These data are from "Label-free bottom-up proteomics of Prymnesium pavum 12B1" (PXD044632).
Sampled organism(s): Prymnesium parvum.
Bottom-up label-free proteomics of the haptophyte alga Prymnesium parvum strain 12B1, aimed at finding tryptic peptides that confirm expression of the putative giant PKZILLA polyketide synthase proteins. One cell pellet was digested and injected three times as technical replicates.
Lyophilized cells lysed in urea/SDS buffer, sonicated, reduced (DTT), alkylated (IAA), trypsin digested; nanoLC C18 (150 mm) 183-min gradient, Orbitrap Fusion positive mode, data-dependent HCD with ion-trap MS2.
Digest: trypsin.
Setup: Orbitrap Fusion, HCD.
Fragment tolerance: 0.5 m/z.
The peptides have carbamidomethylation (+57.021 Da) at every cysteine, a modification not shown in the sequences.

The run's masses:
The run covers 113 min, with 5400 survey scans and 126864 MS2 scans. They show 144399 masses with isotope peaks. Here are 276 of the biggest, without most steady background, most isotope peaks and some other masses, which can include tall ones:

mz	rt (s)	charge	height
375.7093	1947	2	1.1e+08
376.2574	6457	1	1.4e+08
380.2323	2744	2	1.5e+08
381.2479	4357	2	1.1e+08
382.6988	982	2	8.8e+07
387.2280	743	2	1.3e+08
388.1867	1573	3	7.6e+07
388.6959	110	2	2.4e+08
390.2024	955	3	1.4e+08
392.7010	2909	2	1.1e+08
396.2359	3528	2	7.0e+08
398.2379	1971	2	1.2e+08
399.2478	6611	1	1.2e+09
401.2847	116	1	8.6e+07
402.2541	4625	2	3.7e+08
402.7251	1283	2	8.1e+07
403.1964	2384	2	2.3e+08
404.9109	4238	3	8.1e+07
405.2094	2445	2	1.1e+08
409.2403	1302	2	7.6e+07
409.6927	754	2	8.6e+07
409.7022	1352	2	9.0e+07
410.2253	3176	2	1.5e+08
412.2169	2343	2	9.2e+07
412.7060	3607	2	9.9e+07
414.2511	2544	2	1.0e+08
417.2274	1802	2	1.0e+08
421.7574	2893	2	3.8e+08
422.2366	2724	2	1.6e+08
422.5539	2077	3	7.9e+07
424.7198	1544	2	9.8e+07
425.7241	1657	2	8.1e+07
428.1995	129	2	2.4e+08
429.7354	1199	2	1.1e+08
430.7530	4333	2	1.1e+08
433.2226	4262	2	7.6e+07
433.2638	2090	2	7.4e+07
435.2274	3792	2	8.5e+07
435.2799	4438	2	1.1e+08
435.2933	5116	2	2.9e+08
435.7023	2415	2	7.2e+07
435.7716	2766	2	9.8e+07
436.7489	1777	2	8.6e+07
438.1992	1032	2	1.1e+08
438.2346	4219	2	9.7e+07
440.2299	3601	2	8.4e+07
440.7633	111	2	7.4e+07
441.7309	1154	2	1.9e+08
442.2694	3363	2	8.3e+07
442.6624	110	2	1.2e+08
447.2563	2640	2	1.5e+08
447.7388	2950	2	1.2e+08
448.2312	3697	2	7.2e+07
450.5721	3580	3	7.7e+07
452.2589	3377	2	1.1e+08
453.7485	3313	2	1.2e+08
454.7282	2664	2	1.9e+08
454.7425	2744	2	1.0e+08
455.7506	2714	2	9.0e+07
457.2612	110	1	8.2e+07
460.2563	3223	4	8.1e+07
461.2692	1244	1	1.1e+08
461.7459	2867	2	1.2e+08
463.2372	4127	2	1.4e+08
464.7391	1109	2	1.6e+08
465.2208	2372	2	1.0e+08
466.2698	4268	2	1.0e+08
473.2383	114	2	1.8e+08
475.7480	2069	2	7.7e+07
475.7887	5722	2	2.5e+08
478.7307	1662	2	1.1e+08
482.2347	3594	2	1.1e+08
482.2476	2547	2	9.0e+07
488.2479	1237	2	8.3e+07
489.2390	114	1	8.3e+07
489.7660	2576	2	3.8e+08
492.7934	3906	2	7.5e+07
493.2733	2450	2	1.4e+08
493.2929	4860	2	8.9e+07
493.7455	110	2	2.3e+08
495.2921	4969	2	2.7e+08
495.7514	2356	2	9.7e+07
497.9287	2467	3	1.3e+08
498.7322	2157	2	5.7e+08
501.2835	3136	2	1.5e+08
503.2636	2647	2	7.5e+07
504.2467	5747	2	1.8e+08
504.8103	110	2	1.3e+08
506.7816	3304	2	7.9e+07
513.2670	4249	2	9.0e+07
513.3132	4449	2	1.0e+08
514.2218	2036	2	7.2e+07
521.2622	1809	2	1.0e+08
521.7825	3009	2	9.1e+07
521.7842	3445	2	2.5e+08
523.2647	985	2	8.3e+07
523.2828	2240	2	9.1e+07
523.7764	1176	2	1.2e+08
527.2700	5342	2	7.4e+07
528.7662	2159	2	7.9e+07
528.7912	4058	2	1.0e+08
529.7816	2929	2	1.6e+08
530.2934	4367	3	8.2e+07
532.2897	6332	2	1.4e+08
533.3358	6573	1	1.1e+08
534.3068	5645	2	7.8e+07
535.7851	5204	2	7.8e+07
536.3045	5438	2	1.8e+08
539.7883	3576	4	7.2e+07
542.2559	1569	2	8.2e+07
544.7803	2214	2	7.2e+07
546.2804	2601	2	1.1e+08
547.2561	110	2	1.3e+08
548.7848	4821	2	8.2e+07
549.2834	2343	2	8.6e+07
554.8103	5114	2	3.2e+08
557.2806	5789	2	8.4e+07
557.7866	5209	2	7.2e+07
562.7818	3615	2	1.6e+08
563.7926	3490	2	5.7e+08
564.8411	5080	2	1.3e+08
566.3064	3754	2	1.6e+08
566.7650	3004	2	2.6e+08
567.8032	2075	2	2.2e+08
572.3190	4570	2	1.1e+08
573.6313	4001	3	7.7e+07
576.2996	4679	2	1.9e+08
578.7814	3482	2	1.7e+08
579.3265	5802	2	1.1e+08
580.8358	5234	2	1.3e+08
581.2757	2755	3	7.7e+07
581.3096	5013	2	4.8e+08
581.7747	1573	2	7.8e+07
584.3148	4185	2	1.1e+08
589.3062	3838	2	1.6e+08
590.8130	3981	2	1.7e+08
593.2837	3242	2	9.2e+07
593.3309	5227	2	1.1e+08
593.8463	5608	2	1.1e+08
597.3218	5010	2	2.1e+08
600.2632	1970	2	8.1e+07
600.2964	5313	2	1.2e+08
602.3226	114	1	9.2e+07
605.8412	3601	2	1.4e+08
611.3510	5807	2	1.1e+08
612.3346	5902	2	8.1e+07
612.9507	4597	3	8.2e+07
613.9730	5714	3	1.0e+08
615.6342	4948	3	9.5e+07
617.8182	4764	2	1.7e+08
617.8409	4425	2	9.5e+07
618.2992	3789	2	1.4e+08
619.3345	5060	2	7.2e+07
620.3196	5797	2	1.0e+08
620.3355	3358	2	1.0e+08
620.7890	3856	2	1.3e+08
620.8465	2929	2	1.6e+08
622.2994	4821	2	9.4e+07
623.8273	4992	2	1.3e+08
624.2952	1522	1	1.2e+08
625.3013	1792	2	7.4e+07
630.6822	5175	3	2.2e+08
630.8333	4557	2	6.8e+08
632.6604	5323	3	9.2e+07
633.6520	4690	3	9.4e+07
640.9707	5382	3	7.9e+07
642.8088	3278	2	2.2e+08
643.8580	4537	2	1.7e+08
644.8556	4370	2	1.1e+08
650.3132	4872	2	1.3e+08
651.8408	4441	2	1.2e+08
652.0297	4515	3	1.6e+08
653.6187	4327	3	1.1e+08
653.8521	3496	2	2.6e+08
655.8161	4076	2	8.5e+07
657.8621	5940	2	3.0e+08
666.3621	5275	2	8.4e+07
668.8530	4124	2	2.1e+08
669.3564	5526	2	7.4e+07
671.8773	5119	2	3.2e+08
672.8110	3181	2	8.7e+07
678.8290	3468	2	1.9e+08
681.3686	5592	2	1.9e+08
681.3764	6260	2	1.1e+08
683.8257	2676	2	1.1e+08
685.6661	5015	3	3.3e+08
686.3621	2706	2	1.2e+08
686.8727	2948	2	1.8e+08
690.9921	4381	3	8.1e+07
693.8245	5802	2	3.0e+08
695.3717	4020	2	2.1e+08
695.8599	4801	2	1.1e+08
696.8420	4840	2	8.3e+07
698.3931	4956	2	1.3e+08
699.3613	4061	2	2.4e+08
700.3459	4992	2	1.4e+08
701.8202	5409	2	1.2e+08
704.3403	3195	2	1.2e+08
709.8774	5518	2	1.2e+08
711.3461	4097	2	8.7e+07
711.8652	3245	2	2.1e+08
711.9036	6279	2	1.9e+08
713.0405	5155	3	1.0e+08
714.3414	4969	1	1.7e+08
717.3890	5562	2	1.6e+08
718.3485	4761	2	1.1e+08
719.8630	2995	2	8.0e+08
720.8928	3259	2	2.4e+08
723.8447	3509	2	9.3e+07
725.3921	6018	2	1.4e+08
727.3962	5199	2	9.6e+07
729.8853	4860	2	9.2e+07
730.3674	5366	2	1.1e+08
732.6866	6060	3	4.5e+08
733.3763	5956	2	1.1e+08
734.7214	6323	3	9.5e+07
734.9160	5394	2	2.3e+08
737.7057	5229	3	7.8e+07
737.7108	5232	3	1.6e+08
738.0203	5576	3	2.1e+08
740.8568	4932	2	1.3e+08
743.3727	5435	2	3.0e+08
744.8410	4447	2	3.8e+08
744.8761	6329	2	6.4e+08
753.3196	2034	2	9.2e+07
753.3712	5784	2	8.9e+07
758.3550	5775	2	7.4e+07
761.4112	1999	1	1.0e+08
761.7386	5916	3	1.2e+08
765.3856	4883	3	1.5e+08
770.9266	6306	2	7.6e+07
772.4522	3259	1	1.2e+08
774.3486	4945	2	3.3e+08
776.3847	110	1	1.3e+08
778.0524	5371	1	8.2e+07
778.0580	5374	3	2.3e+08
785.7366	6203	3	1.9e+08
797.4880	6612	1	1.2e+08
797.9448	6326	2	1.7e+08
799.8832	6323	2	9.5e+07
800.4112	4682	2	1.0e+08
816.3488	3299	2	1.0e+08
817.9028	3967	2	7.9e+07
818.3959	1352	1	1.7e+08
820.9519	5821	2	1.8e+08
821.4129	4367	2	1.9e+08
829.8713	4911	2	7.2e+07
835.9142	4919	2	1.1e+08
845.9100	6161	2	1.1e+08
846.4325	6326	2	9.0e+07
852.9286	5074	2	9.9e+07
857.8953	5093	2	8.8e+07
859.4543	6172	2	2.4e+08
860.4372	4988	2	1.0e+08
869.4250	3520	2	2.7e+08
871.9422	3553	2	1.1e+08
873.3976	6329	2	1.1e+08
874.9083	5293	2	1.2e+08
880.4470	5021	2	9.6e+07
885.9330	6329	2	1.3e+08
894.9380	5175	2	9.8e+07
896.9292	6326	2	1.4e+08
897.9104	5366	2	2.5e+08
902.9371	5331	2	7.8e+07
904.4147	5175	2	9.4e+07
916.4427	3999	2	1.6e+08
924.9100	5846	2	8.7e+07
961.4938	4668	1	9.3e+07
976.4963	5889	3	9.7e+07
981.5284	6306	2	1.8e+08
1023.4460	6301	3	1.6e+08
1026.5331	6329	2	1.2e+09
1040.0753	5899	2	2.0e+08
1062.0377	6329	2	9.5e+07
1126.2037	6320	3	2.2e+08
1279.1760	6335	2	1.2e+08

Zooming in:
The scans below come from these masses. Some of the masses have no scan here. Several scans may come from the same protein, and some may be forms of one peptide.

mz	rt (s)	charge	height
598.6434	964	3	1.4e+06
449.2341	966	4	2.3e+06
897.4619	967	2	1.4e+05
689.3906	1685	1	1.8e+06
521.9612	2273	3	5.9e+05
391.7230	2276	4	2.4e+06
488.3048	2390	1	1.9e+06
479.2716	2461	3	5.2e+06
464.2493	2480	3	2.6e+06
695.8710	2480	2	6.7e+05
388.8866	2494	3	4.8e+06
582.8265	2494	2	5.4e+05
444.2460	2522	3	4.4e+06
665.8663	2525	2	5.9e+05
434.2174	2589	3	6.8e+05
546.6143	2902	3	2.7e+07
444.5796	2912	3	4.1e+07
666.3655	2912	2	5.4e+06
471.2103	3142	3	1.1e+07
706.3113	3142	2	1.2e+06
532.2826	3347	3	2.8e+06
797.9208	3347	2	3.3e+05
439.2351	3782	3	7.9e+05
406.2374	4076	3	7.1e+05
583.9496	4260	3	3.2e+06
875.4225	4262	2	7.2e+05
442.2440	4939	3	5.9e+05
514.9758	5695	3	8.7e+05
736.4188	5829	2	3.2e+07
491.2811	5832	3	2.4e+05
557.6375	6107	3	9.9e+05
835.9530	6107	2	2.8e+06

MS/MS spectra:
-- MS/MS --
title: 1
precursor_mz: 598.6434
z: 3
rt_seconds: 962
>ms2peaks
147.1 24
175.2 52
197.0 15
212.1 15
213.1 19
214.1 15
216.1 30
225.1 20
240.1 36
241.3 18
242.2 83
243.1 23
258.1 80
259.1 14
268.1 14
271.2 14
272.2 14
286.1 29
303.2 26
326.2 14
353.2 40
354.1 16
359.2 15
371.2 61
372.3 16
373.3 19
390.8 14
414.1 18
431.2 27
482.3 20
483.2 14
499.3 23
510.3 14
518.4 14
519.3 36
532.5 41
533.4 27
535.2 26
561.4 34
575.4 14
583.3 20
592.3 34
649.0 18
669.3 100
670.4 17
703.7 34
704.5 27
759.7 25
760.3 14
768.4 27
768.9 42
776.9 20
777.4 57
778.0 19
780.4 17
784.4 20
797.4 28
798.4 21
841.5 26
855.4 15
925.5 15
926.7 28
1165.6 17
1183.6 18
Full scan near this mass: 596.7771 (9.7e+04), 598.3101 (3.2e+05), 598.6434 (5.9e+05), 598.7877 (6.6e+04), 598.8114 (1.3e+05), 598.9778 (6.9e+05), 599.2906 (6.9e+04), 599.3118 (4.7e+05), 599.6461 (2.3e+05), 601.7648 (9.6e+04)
Proposed peptide: LKEQIEQQQHTQQR
Confidence: 99%
Source protein: SAM domain-containing protein (AB1Y20_010210, A0AB34K6Q6)
Annotated peaks:
y5 669.3
b2 242.2
b3 371.2
y1 175.2
y4 532.5
b3-H2O 353.2
y13³⁺ 561.4
y3²⁺ 216.1
y2-NH3 286.1
y6 797.4
y3 431.2
y2 303.2
b4 or b8²⁺ 499.3
y12²⁺ 776.9
b2-NH3 225.1
y9-NH3 1165.6
y6-NH3 780.4
y5+i 670.4
b3+i 372.3
y7 925.5
y8-H2O²⁺ or y12³⁺ 518.4

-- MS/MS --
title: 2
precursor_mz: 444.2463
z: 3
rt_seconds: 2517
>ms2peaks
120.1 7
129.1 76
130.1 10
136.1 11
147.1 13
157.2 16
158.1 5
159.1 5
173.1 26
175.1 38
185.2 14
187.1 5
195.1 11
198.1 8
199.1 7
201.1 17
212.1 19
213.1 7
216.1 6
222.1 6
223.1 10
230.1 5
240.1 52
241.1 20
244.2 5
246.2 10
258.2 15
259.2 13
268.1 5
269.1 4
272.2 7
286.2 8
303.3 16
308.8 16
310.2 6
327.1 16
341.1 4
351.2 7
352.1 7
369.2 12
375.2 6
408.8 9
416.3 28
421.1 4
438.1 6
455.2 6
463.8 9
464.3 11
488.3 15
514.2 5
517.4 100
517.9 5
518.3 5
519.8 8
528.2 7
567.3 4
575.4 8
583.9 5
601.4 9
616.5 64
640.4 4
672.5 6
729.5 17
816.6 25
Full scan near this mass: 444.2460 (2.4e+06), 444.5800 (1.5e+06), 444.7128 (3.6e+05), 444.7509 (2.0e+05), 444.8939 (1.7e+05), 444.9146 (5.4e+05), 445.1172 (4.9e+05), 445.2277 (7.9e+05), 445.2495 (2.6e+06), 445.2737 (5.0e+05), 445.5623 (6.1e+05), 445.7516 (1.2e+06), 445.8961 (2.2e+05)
Proposed peptide: EQEQSLVTLKR
Confidence: 99%
Source protein: 60S ribosomal protein L7 (AB1Y20_013660, A0AB34IG56)
Annotated peaks:
y4 517.4
y5 616.5
b2-H2O 240.1
y1 175.1
y3 416.3
y7 816.6
y6 729.5
y1-H2O 157.2
y2 303.3
y5²⁺ 308.8
b2 258.2
b3-H2O 369.2
y7²⁺ 408.8
y10²⁺ 601.4
y8-H2O²⁺ 463.8
y2-NH3 286.2
a2 230.1

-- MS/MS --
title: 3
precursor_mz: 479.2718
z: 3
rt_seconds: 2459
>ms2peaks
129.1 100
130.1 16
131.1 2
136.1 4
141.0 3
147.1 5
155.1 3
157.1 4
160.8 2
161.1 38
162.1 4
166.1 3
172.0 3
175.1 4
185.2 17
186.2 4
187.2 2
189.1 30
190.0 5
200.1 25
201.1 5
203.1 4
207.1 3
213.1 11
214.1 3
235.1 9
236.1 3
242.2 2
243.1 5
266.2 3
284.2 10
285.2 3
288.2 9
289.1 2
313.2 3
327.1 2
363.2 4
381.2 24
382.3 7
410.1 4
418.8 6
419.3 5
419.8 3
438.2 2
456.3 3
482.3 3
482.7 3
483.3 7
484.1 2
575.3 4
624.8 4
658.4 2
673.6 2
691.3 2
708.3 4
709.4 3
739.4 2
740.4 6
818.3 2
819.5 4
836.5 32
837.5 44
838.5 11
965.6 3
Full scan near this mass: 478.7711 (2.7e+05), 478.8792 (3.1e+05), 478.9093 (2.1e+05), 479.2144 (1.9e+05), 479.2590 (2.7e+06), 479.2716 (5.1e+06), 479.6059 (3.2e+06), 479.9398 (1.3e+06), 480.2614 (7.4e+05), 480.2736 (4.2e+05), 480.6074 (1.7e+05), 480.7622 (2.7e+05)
Proposed peptide: GMVLAKPGSITPHK
Confidence: 99%
Source protein: Elongation factor Tu (tufA, B7FC96)
Annotated peaks:
y1-H2O 129.1
a2 161.1
y8 836.5
b2 189.1
y3 381.2
y2 284.2
b3 288.2
y3+i 382.3
y8²⁺ 418.8
y1 147.1
y4 482.3
y2-H2O 266.2
y7 739.4

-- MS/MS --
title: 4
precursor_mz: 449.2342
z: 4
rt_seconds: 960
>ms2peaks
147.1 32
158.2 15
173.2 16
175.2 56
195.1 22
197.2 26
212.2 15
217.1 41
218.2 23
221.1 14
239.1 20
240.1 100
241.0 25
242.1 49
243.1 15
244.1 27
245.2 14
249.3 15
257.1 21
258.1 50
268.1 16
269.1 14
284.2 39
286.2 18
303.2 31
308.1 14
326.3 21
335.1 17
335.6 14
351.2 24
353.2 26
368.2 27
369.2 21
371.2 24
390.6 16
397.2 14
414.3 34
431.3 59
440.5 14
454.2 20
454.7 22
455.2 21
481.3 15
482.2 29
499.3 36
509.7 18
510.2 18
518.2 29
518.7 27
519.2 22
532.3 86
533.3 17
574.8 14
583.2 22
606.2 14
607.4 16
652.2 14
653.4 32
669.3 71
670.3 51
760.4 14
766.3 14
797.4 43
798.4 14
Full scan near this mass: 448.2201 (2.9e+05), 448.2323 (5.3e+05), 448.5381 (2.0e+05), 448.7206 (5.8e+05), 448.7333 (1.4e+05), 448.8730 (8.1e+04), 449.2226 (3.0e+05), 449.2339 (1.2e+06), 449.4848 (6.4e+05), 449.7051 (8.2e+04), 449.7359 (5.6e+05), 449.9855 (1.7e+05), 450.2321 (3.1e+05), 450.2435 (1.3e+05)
The same neutral mass as scan 1, in a different charge state and at about the same time. Shared peaks include scan 1's b2, b3, y1, y2, y3, y4, y5 and y6.
Proposed peptide: LKEQIEQQQHTQQR
Confidence: 99%
Source protein: SAM domain-containing protein (AB1Y20_010210, A0AB34K6Q6)
Annotated peaks:
y4 532.3
y5 669.3
y3 431.3
y1 175.2
b2 242.1
y6 797.4
b4 or b8²⁺ 499.3
y2 303.2
b4-NH3 482.2
b3 371.2
y2-NH3 286.2
y4+i 533.3
b4-H2O 481.3
y6+i 798.4

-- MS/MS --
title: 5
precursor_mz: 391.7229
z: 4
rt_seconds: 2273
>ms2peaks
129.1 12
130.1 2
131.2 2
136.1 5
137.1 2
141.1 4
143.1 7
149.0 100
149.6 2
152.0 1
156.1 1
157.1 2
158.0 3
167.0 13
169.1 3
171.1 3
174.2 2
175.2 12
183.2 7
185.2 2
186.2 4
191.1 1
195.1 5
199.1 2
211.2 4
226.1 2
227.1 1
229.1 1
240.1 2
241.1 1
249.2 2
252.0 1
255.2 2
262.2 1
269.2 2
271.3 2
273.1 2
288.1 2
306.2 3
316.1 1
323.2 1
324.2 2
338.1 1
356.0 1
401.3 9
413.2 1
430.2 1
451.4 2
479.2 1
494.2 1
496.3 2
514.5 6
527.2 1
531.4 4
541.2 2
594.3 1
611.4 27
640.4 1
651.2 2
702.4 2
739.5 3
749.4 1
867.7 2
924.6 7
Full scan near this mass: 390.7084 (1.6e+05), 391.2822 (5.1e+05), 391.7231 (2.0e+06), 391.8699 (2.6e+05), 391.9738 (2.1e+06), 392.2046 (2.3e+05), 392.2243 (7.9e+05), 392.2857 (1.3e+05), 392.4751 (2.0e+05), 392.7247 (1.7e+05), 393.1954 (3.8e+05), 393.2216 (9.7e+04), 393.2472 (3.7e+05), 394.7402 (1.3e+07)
Proposed peptide: VANSMHGQKPILLR
Confidence: 99%
Source protein: AP-1 complex subunit gamma (AB1Y20_000295, A0AB34K4Y2)
Annotated peaks:
y5 611.4
y1 175.2
y3 401.3
y8 924.6
y4 514.5
y9²⁺ 531.4
b2 171.1
y5²⁺ 306.2
y6 739.5
y1-NH3 158.0
y2 288.1
y1-H2O 157.1
y2-NH3 271.3

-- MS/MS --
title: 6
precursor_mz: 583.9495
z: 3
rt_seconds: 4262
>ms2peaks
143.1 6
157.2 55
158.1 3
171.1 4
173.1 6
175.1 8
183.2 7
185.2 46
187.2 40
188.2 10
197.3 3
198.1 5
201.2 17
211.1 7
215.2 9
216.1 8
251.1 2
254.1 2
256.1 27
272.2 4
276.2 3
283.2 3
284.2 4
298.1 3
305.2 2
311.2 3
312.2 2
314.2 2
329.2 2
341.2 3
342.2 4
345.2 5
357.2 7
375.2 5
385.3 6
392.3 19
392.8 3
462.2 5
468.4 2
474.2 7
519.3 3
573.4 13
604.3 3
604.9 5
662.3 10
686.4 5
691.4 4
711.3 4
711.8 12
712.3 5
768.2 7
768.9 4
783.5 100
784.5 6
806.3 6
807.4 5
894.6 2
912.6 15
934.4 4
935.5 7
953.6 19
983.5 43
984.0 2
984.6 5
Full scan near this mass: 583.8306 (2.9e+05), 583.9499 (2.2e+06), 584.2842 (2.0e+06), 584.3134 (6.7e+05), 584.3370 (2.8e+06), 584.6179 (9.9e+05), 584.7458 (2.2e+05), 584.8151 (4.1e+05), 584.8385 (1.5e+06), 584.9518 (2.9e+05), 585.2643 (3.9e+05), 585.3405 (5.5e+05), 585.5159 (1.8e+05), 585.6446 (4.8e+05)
Proposed peptide: NTIVDCLKDNDSSIR
Confidence: 90%
Source protein: AP-1 complex subunit gamma (AB1Y20_000295, A0AB34K4Y2)
Annotated peaks:
y1-H2O 157.2
y12²⁺ 711.8
y1 175.1
y3-H2O 357.2
y7 806.3
y3 375.2
y4 462.2
b2-H2O 198.1
y8 934.4
y6 691.4
y10²⁺ 604.3
b3-H2O 311.2
b3 329.2

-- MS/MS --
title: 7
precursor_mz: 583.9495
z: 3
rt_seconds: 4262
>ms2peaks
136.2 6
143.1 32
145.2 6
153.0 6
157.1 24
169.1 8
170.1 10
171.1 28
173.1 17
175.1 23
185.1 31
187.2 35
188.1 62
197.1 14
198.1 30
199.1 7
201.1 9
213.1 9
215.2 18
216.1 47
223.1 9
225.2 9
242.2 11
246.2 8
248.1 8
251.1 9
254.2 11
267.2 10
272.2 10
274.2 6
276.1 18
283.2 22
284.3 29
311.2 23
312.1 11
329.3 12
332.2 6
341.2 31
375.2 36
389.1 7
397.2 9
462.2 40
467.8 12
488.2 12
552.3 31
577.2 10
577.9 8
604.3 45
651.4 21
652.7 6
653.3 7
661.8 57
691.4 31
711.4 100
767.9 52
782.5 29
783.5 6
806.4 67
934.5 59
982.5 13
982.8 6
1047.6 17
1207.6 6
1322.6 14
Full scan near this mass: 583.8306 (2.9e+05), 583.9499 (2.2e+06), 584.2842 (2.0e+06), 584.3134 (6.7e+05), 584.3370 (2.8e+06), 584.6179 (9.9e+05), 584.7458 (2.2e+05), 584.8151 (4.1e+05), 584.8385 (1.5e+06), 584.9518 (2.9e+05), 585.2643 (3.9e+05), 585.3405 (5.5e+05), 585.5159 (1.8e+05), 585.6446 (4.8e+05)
The same precursor as scan 6 and at about the same time. Shared peaks include scan 6's y1, y3, y4, y6, y7, y8, y10²⁺ and y12²⁺.
Proposed peptide: NTIVDCLKDNDSSIR
Confidence: 99%
Source protein: AP-1 complex subunit gamma (AB1Y20_000295, A0AB34K4Y2)
Annotated peaks:
y12²⁺ 711.4
y7 806.4
a2 188.1
y8 934.5
y11²⁺ 661.8
y13²⁺ 767.9
b2 216.1
y10²⁺ 604.3
y4 462.2
y3 375.2
y6 691.4
b2-H2O 198.1
y1-H2O 157.1
y1 175.1
b3-H2O 311.2
y9 1047.6
y11 1322.6
b3 329.3
y8²⁺ 467.8
y5 577.2
b5²⁺ 272.2
y11-H2O²⁺ 652.7
y10 1207.6

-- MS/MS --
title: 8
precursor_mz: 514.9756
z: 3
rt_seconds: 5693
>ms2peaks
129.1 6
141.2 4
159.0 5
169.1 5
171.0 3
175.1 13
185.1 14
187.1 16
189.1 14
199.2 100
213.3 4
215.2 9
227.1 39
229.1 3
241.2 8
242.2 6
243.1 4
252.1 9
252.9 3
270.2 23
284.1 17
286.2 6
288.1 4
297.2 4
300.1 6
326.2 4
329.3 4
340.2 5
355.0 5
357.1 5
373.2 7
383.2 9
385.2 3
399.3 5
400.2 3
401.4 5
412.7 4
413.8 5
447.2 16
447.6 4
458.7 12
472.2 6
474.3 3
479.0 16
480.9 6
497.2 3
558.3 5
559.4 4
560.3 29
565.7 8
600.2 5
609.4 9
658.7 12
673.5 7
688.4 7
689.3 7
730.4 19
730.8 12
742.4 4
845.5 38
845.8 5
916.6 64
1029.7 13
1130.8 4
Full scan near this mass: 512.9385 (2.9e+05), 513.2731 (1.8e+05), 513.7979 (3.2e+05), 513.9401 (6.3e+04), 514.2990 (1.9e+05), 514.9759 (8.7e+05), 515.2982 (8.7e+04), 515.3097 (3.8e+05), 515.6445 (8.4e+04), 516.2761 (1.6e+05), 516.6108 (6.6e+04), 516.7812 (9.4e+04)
Proposed peptide: unknown

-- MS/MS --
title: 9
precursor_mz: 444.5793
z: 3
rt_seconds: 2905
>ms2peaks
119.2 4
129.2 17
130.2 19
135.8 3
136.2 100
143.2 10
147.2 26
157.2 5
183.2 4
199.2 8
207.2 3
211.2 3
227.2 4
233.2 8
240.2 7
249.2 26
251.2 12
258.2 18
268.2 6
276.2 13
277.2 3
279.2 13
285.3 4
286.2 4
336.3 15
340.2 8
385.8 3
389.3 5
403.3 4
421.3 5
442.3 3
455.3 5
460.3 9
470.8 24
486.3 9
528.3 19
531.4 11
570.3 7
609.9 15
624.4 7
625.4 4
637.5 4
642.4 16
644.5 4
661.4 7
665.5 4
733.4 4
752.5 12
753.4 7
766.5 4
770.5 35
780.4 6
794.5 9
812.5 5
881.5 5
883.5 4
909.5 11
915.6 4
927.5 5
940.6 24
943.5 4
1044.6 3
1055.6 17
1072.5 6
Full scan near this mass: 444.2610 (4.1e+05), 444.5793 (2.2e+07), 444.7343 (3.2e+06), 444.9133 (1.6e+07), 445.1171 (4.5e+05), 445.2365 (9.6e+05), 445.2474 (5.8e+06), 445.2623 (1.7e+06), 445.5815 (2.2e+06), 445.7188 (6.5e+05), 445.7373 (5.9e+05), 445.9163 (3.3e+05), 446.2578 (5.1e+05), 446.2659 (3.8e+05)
Proposed peptide: IYDGIQRPLEK
Confidence: 99%
Source protein: H(+)-transporting two-sector ATPase (AB1Y20_014614, A0AB34IDL3)
Annotated peaks:
immonium Y 136.2
y6 770.5
a2 249.2
y1 147.2
y8²⁺ 470.8
y8 940.6
y9²⁺ 528.3
y2-H2O 258.2
y9 1055.6
y1-H2O 129.2
y5 642.4
y10²⁺ 609.9
y2 276.2
y6-H2O 752.5
y4 486.3
y5-H2O 624.4
y3 389.3
a4 421.3
y7 883.5
b8 943.5
y7²⁺ 442.3
y6²⁺ 385.8

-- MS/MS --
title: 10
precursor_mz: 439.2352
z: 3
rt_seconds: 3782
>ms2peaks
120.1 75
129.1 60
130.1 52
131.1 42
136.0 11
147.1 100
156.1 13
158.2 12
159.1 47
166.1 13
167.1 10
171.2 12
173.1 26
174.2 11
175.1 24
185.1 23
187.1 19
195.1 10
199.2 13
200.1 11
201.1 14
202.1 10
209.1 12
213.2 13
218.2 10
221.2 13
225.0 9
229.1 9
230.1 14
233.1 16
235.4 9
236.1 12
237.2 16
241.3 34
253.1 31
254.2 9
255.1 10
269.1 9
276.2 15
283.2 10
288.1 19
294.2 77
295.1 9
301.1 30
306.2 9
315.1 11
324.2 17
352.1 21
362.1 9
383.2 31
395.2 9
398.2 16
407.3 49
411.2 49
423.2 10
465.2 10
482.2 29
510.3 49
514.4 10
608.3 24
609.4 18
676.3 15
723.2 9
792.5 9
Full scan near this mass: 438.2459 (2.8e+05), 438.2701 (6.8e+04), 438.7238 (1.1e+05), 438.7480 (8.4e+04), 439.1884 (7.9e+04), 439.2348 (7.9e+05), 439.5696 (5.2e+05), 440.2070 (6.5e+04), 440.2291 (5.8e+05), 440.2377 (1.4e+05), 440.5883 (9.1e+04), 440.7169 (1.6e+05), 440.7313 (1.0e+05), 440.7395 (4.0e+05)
Proposed peptide: SADHVVNSVLFK
Confidence: 99%
Source protein: GMP synthase (glutamine-hydrolyzing) (AB1Y20_015464, A0AB34K0I9)
Annotated peaks:
y1 147.1
y2 294.2
immonium F 120.1
y1-H2O 129.1
y3 407.3
b5 510.3
b4 411.2
b2 159.1
y2-H2O 276.2
b7²⁺ 362.1

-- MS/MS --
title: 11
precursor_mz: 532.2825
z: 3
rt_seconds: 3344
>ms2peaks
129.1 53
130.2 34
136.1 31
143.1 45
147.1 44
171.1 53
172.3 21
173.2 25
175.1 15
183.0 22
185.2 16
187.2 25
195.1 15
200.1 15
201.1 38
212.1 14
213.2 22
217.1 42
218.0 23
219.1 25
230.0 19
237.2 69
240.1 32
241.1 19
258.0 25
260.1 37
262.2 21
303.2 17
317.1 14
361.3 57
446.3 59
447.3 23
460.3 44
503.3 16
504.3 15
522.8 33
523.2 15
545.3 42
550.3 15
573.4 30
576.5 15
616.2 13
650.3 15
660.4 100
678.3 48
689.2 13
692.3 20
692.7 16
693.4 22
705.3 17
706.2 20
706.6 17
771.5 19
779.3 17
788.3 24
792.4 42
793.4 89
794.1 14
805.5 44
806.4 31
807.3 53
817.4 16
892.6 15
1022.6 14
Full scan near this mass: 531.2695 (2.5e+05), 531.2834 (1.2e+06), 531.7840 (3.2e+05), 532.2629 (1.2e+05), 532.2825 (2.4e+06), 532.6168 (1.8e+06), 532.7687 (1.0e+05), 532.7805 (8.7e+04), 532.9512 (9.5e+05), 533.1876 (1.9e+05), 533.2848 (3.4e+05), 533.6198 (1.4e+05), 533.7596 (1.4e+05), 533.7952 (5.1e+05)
Proposed peptide: TYREQEQSLVTLK
Confidence: 99%
Source protein: 60S ribosomal protein L7 (AB1Y20_013660, A0AB34IG56)
Annotated peaks:
y6 660.4
a2 237.2
y3 361.3
y1-H2O 129.1
b6 807.3
b5 678.3
y1 147.1
y4 460.3
y2 260.1
immonium Y 136.1
y5 573.4
y7 788.3
y7-NH3 771.5
y9²⁺ 523.2
b4 550.3
b8 1022.6

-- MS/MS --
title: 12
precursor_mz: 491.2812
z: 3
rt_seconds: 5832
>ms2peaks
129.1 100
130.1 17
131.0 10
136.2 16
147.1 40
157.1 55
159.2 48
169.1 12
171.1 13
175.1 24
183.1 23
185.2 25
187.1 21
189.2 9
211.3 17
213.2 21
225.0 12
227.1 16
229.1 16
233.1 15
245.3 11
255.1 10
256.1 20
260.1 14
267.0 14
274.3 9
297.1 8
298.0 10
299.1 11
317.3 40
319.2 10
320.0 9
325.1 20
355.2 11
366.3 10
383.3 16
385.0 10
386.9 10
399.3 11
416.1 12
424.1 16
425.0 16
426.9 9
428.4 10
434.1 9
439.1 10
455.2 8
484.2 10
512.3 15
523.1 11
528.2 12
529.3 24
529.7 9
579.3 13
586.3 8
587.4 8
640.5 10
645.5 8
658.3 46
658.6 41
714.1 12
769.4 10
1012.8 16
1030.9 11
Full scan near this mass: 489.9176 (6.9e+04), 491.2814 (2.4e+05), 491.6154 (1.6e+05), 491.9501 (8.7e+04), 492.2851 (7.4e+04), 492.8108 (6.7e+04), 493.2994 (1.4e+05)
Proposed peptide: GVVSVGDTVELVGLK
Confidence: 99%
Source protein: Elongation factor Tu (tufA, B7FC96)
Annotated peaks:
a2 or y1-H2O 129.1
b2 157.1
y3²⁺ 159.2
y6 or y13²⁺ 658.3
y3 317.3
y1 147.1
y5 529.3
b3 256.1
y2 260.1
y4 416.1

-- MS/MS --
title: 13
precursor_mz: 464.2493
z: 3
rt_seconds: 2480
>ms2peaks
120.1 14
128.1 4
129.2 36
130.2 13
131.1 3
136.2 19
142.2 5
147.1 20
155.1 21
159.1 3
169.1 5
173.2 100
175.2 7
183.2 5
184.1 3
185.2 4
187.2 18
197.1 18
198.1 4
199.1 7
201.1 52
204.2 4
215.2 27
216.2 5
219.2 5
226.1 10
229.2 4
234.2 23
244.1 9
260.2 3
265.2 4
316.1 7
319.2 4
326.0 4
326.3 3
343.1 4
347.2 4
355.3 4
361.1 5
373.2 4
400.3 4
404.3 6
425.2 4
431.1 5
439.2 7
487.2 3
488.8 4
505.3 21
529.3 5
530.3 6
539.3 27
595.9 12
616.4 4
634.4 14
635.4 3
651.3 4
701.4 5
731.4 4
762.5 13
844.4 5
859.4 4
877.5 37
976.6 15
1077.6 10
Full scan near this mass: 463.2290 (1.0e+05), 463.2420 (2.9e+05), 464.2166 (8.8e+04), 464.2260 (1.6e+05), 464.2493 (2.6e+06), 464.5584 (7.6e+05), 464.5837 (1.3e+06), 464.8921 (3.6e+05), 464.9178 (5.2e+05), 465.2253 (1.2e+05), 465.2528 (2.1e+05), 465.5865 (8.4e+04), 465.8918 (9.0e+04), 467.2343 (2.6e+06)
Proposed peptide: AEITVDKETGLSK
Confidence: 99%
Source protein: Uncharacterized protein (AB1Y20_019231, A0AB34JTI3)
Annotated peaks:
a2 173.2
b2 201.1
y8 877.5
y1-H2O 129.2
y10²⁺ 539.3
y2 234.2
y5 505.3
y1 147.1
y9 976.6
y6 634.4
y7 762.5
y11²⁺ 595.9
y10 1077.6
y8²⁺ 439.2
y4 404.3
b2-H2O 183.2
y3 347.2
y9²⁺ 488.8
y6+i 635.4

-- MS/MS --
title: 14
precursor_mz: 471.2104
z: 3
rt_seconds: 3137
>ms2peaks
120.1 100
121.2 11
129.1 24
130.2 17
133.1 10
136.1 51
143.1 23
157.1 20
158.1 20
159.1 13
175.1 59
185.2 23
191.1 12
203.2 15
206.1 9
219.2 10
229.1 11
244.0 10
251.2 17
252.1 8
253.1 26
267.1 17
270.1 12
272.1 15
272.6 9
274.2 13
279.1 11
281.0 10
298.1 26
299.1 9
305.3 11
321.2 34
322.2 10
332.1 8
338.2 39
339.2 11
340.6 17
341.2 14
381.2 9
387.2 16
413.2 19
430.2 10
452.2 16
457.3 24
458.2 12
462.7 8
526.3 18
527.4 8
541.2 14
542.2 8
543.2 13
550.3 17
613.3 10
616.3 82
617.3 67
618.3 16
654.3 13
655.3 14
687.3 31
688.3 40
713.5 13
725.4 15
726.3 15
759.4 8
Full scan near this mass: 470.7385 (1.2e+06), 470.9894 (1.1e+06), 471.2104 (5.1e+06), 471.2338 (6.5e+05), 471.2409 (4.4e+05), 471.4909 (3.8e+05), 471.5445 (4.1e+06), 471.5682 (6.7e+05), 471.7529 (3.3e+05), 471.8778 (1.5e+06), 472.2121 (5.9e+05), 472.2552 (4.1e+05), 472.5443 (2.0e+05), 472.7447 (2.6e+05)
Proposed peptide: LCHDQAAFMYR
Confidence: 99%
Source protein: ShKT domain-containing protein (AB1Y20_023137, A0AB34JDI6)
Annotated peaks:
immonium F 120.1
y4 616.3
y1 175.1
immonium Y 136.1
y2 338.2
y2-NH3 321.2
y5 687.3
y1-H2O 157.1
b4 526.3
y3-NH3 452.2
b6 725.4
b2 274.2
b5 654.3
b3²⁺ 206.1
b4+i 527.4

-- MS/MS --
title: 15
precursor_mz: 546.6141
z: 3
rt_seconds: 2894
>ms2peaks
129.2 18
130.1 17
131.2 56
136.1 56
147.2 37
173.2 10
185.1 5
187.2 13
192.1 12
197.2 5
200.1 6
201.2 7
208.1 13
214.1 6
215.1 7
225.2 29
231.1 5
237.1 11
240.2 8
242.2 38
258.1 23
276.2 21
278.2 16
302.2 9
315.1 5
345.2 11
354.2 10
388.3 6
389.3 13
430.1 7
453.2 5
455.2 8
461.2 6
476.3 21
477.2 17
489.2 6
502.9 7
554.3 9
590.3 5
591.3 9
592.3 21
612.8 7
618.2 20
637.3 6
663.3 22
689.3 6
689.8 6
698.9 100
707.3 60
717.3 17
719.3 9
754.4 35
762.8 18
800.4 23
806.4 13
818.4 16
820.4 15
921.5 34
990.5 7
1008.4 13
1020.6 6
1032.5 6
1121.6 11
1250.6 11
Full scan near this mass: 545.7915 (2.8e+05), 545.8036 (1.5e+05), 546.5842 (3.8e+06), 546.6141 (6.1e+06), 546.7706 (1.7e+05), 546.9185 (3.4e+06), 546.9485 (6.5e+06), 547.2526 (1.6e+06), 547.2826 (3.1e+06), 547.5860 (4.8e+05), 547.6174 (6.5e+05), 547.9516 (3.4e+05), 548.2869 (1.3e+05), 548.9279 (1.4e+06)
Proposed peptide: NFSMGLGLVTEARDK
Confidence: 70%
Source protein: PDZ domain-containing protein (AB1Y20_000066, A0AB34K7X3), if the peptide is right
Annotated peaks:
b7 707.3
y1 147.2
y7-H2O 800.4
y5 618.2
y14²⁺ 762.8
y7 818.4
b8 820.4
b7-H2O²⁺ 345.2
b7²⁺ 354.2
y6 719.3
y4 489.2
b10 1020.6

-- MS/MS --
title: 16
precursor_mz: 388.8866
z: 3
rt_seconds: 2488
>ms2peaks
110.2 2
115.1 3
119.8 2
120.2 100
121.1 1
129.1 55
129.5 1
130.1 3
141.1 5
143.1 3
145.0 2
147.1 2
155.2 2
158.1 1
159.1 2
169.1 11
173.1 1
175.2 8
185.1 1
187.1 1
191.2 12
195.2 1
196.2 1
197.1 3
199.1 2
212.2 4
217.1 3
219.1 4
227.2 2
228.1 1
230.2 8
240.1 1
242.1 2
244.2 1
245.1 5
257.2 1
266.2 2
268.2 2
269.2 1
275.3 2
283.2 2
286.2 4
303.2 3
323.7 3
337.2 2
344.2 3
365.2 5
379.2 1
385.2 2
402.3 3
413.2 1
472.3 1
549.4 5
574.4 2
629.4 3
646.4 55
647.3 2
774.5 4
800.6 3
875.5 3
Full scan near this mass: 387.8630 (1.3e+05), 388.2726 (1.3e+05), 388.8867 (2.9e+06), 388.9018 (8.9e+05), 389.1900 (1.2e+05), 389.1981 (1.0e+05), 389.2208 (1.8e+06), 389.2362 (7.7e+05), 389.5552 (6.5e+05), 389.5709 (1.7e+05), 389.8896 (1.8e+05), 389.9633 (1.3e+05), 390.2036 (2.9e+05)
Proposed peptide: FAATKPFVQR
Confidence: 99%
Source protein: AMP-dependent synthetase/ligase domain-containing protein (AB1Y20_002949, A0AB34JAL9)
Annotated peaks:
immonium F 120.2
y5 646.4
a2 191.2
y1 175.2
y4 549.4
y2-NH3 286.2
b2 219.1
y6 774.5
y5-NH3 629.4
y3 402.3
y2 303.2
y7 875.5
y5²⁺ 323.7
y4²⁺ 275.3
y5+i 647.3

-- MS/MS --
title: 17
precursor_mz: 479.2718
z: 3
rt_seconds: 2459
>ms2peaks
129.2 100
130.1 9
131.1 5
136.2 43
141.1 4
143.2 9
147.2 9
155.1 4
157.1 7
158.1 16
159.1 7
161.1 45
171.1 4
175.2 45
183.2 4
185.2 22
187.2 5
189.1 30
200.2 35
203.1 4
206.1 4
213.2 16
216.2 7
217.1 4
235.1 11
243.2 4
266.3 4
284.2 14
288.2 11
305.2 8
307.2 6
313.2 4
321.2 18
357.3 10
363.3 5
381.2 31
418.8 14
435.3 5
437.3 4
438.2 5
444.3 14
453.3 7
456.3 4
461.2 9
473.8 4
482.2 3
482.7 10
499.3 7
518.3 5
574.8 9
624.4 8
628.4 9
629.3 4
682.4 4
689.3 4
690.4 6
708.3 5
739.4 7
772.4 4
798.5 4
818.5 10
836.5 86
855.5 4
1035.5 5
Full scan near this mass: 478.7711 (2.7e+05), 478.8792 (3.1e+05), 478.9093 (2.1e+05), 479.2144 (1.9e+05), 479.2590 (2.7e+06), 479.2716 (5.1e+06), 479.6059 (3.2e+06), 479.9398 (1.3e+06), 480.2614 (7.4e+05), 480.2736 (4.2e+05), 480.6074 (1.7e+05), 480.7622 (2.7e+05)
The same precursor as scan 3 and at about the same time. The peaks in common include scan 3's b2, b3, y1, y2, y3, y7, y8 and y8²⁺.
Proposed peptide: GMVLAKPGSITPHK
Confidence: 99%
Source protein: Elongation factor Tu (tufA, B7FC96)
Annotated peaks:
y1-H2O 129.2
y8 836.5
a2 161.1
y3 381.2
b2 189.1
y8²⁺ 418.8
a5 444.3
y2 284.2
b3 288.2
y9²⁺ 482.7
y8-H2O 818.5
y1 147.2
y11²⁺ 574.8
y12²⁺ 624.4
y7 739.4
y3-H2O 363.3
y10²⁺ 518.3
y2-H2O 266.3
b2-H2O 171.1
y6 682.4

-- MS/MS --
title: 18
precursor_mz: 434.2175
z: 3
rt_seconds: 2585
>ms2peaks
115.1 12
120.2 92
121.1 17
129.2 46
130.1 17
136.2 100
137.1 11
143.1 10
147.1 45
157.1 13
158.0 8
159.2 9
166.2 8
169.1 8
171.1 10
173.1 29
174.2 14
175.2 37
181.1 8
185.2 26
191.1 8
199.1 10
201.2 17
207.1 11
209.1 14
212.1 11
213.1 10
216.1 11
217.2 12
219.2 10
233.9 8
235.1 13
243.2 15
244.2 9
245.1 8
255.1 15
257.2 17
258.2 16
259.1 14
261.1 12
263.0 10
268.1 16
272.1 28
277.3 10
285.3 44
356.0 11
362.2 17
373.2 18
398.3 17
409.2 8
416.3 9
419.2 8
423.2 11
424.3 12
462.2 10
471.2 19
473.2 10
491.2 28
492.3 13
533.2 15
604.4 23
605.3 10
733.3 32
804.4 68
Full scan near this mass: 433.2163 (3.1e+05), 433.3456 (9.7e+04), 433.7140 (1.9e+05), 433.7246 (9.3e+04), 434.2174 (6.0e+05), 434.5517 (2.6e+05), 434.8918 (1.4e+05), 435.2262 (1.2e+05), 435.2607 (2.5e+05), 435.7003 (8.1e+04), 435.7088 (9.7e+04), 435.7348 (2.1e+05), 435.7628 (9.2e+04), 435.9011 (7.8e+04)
Proposed peptide: VLFHAAECTPR
Confidence: 99%
Source protein: Uncharacterized protein (AB1Y20_017560, A0AB34JM45)
Annotated peaks:
immonium F 120.2
y7 804.4
y1 175.2
y6 733.3
y2 272.1
a2 185.2
y8²⁺ 471.2
y3 373.2
y4 533.2

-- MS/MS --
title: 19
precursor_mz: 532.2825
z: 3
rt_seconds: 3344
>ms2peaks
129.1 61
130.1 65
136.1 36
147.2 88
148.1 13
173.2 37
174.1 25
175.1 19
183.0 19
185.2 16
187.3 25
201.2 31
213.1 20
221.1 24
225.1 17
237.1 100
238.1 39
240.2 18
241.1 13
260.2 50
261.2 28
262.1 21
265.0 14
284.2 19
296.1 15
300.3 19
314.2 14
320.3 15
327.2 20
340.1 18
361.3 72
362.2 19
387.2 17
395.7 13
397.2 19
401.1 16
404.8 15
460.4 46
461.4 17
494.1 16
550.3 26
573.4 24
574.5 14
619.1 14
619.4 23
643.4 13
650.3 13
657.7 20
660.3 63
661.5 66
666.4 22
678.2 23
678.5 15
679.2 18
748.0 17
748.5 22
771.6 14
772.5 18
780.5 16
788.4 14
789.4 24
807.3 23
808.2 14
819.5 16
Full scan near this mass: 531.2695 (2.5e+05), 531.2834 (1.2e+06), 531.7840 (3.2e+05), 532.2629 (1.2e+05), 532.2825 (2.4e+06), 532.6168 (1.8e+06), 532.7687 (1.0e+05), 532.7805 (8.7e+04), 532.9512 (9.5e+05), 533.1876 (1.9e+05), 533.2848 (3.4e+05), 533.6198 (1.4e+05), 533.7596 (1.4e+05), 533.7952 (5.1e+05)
The same precursor as scan 11 and at about the same time. Shared peaks include scan 11's b4, b5, b6, y1, y2, y3, y4 and y5.
Proposed peptide: TYREQEQSLVTLK
Confidence: 99%
Source protein: 60S ribosomal protein L7 (AB1Y20_013660, A0AB34IG56)
Annotated peaks:
a2 237.1
y1 147.2
y3 361.3
y1-NH3 130.1
y6 or b5-H2O 660.3
y1-H2O 129.1
y2 260.2
y4 460.4
immonium Y 136.1
b4 550.3
b6-H2O 789.4
y5 573.4
b6 807.3
b5 678.2
y3+i 362.2
y4+i 461.4
b2 265.0
b6+i 808.2

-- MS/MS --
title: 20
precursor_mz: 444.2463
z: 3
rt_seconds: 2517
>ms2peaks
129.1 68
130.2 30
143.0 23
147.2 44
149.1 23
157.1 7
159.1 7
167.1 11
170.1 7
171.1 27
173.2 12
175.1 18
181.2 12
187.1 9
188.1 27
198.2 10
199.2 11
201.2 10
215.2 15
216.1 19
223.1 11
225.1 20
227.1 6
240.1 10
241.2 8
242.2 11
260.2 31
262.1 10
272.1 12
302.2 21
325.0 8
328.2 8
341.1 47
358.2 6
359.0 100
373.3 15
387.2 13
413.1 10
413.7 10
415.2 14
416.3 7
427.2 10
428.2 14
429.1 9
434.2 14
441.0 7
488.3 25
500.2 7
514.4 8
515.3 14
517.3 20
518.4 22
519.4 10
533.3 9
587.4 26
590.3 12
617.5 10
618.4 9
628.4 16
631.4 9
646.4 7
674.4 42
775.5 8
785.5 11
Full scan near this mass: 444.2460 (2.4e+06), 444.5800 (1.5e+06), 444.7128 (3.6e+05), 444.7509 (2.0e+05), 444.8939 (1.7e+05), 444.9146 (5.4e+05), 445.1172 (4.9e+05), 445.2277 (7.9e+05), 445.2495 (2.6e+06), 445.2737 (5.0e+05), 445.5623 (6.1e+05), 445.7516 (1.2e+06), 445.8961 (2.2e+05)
Proposed peptide: EQEQSLVTLKR
Confidence: 90%
Source protein: 60S ribosomal protein L7 (AB1Y20_013660, A0AB34IG56)
Annotated peaks:
a3 or y9³⁺ 359.0
y4 517.3
y1 175.1
b3 387.2
b2-H2O 240.1
y4-NH3 500.2
y1-H2O 157.1
b6²⁺ 358.2

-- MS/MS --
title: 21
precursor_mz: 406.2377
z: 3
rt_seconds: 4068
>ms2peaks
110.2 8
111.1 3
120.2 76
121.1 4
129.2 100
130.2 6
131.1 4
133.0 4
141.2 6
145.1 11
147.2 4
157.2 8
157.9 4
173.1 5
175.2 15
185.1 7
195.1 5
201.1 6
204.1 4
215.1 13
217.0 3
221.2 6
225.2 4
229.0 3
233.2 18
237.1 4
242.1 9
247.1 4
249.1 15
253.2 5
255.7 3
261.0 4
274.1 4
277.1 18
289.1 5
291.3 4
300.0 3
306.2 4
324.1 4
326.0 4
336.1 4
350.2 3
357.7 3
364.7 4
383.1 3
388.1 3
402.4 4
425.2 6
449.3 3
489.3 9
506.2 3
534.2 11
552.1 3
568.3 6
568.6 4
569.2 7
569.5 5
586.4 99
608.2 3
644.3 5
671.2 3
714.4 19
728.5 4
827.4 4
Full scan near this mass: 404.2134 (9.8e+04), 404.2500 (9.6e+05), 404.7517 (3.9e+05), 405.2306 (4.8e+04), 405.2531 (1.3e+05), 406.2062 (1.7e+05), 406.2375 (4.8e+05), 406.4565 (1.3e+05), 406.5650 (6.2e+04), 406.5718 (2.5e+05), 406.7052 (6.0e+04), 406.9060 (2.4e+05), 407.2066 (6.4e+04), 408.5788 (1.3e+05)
Proposed peptide: LFELKPSLNR
Confidence: 99%
Source protein: Protein kinase domain-containing protein (AB1Y20_017668, A0AB34JP28)
Annotated peaks:
y5 586.4
immonium F 120.2
y6 714.4
a2 233.2
y1 175.2
y2²⁺ 145.1
y4 489.3
y1-H2O 157.2
y2 289.1
b6 728.5

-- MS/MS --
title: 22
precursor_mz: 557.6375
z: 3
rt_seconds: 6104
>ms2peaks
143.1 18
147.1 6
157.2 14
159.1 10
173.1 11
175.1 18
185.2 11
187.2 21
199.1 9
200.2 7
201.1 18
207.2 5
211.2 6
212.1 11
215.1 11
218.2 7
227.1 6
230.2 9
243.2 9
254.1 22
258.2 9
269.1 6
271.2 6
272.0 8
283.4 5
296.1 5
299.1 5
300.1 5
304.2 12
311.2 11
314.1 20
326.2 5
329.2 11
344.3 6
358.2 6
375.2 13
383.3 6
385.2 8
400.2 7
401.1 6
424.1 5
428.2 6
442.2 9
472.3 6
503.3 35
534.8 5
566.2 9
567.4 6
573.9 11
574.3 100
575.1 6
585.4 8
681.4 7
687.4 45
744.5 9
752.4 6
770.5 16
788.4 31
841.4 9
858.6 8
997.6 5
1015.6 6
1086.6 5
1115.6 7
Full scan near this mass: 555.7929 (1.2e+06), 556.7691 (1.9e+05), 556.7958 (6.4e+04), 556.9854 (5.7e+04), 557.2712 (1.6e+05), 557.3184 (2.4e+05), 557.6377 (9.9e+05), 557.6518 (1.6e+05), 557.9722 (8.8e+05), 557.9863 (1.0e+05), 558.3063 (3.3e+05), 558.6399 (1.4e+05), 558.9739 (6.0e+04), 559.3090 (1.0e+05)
Proposed peptide: ASLEALAGGLTLAQAER
Confidence: 99%
Source protein: Adenylosuccinate lyase (AB1Y20_004926, A0AB34IXG3)
Annotated peaks:
y5 574.3
y6 687.4
y4 503.3
y7 788.4
y1 175.1
b4²⁺ 201.1
b9 770.5
y1-H2O 157.2
y3 375.2
y2 304.2
b2 159.1
b10²⁺ or y8-H2O²⁺ 442.2
b6 585.4
b3 272.0
y3-NH3 358.2
b4-H2O 383.3
b5 472.3
y10 1015.6
y6²⁺ 344.3
b9-H2O 752.4
y11 1086.6
y11-H2O²⁺ 534.8
y10-H2O 997.6

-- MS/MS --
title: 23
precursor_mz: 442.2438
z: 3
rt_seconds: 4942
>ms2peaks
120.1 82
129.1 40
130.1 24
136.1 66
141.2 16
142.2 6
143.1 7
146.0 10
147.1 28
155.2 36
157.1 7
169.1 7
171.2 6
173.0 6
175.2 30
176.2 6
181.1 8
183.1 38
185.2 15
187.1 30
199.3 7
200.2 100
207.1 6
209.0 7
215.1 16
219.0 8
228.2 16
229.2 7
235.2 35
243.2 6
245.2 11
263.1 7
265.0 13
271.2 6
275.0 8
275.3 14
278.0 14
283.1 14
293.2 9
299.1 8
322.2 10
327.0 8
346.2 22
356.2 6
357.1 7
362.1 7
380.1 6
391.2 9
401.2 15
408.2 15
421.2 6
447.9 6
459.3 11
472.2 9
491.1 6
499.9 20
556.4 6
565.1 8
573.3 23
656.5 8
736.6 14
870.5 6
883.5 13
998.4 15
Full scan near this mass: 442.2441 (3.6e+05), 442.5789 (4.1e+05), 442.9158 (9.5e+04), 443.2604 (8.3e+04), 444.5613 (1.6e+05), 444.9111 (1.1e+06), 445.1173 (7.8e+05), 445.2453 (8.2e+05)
Proposed peptide: NIVDFYNLAKK
Confidence: 99%
Source protein: H(+)-transporting two-sector ATPase (AB1Y20_014614, A0AB34IDL3)
Annotated peaks:
a2 200.2
immonium F 120.1
immonium Y 136.1
y1-H2O 129.1
y1 147.1
y5 573.3
y3 346.2
y8²⁺ 499.9
b2 228.2
y8 998.4
y6 736.6
y2 275.3
y7 883.5
y4 459.3
a3 299.1
b3 327.0
y5-NH3 556.4

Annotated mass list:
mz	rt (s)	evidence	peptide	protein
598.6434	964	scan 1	LKEQIEQQQHTQQR	SAM domain-containing protein (A0AB34K6Q6)
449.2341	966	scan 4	LKEQIEQQQHTQQR	SAM domain-containing protein (A0AB34K6Q6)
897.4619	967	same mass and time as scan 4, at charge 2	LKEQIEQQQHTQQR	SAM domain-containing protein (A0AB34K6Q6)
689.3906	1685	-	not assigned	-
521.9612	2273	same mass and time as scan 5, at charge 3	VANSMHGQKPILLR	AP-1 complex subunit gamma (A0AB34K4Y2)
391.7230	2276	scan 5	VANSMHGQKPILLR	AP-1 complex subunit gamma (A0AB34K4Y2)
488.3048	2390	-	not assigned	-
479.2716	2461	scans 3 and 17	GMVLAKPGSITPHK	tufA
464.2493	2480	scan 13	AEITVDKETGLSK	Uncharacterized protein (A0AB34JTI3)
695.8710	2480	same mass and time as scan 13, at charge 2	AEITVDKETGLSK	Uncharacterized protein (A0AB34JTI3)
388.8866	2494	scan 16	FAATKPFVQR	AMP-dependent synthetase/ligase domain-containing protein (A0AB34JAL9)
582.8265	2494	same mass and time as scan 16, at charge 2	FAATKPFVQR	AMP-dependent synthetase/ligase domain-containing protein (A0AB34JAL9)
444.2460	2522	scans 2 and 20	EQEQSLVTLKR	60S ribosomal protein L7 (A0AB34IG56)
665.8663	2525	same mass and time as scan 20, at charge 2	EQEQSLVTLKR	60S ribosomal protein L7 (A0AB34IG56)
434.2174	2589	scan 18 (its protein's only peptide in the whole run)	VLFHAAECTPR	Uncharacterized protein (A0AB34JM45) (rests on one peptide)
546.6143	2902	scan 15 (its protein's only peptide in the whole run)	NFSMGLGLVTEARDK (uncertain)	PDZ domain-containing protein (A0AB34K7X3), if the peptide is right (rests on one peptide)
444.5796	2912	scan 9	IYDGIQRPLEK	H(+)-transporting two-sector ATPase (A0AB34IDL3)
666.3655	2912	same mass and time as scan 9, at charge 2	IYDGIQRPLEK	H(+)-transporting two-sector ATPase (A0AB34IDL3)
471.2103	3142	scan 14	LCHDQAAFMYR	ShKT domain-containing protein (A0AB34JDI6)
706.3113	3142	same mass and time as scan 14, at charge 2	LCHDQAAFMYR	ShKT domain-containing protein (A0AB34JDI6)
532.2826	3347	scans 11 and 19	TYREQEQSLVTLK	60S ribosomal protein L7 (A0AB34IG56)
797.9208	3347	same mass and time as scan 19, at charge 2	TYREQEQSLVTLK	60S ribosomal protein L7 (A0AB34IG56)
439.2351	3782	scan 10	SADHVVNSVLFK	GMP synthase (glutamine-hydrolyzing) (A0AB34K0I9)
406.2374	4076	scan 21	LFELKPSLNR	Protein kinase domain-containing protein (A0AB34JP28)
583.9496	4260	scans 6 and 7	NTIVDCLKDNDSSIR	AP-1 complex subunit gamma (A0AB34K4Y2)
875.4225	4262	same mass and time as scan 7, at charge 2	NTIVDCLKDNDSSIR	AP-1 complex subunit gamma (A0AB34K4Y2)
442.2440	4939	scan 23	NIVDFYNLAKK	H(+)-transporting two-sector ATPase (A0AB34IDL3)
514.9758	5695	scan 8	not assigned	-
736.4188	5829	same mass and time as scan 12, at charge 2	GVVSVGDTVELVGLK	tufA
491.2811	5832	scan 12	GVVSVGDTVELVGLK	tufA
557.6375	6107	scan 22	ASLEALAGGLTLAQAER	Adenylosuccinate lyase (A0AB34IXG3)
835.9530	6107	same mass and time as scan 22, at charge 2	ASLEALAGGLTLAQAER	Adenylosuccinate lyase (A0AB34IXG3)

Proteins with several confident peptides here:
- Scans 2, 11, 19 and 20: 2 peptides of 60S ribosomal protein L7 (AB1Y20_013660, A0AB34IG56). These scans cover residues 50-63 of its 241 residues.
- Scans 3, 12 and 17: 2 peptides of Elongation factor Tu (tufA, B7FC96). These scans cover residues 157-171 and 212-225 of its 249 residues.
- Scans 5, 6 and 7: 2 peptides of AP-1 complex subunit gamma (AB1Y20_000295, A0AB34K4Y2). These scans cover residues 346-360 and 785-798 of its 823 residues.
- Scans 9 and 23: 2 peptides of H(+)-transporting two-sector ATPase (AB1Y20_014614, A0AB34IDL3). These scans cover residues 85-95 and 529-539 of its 602 residues.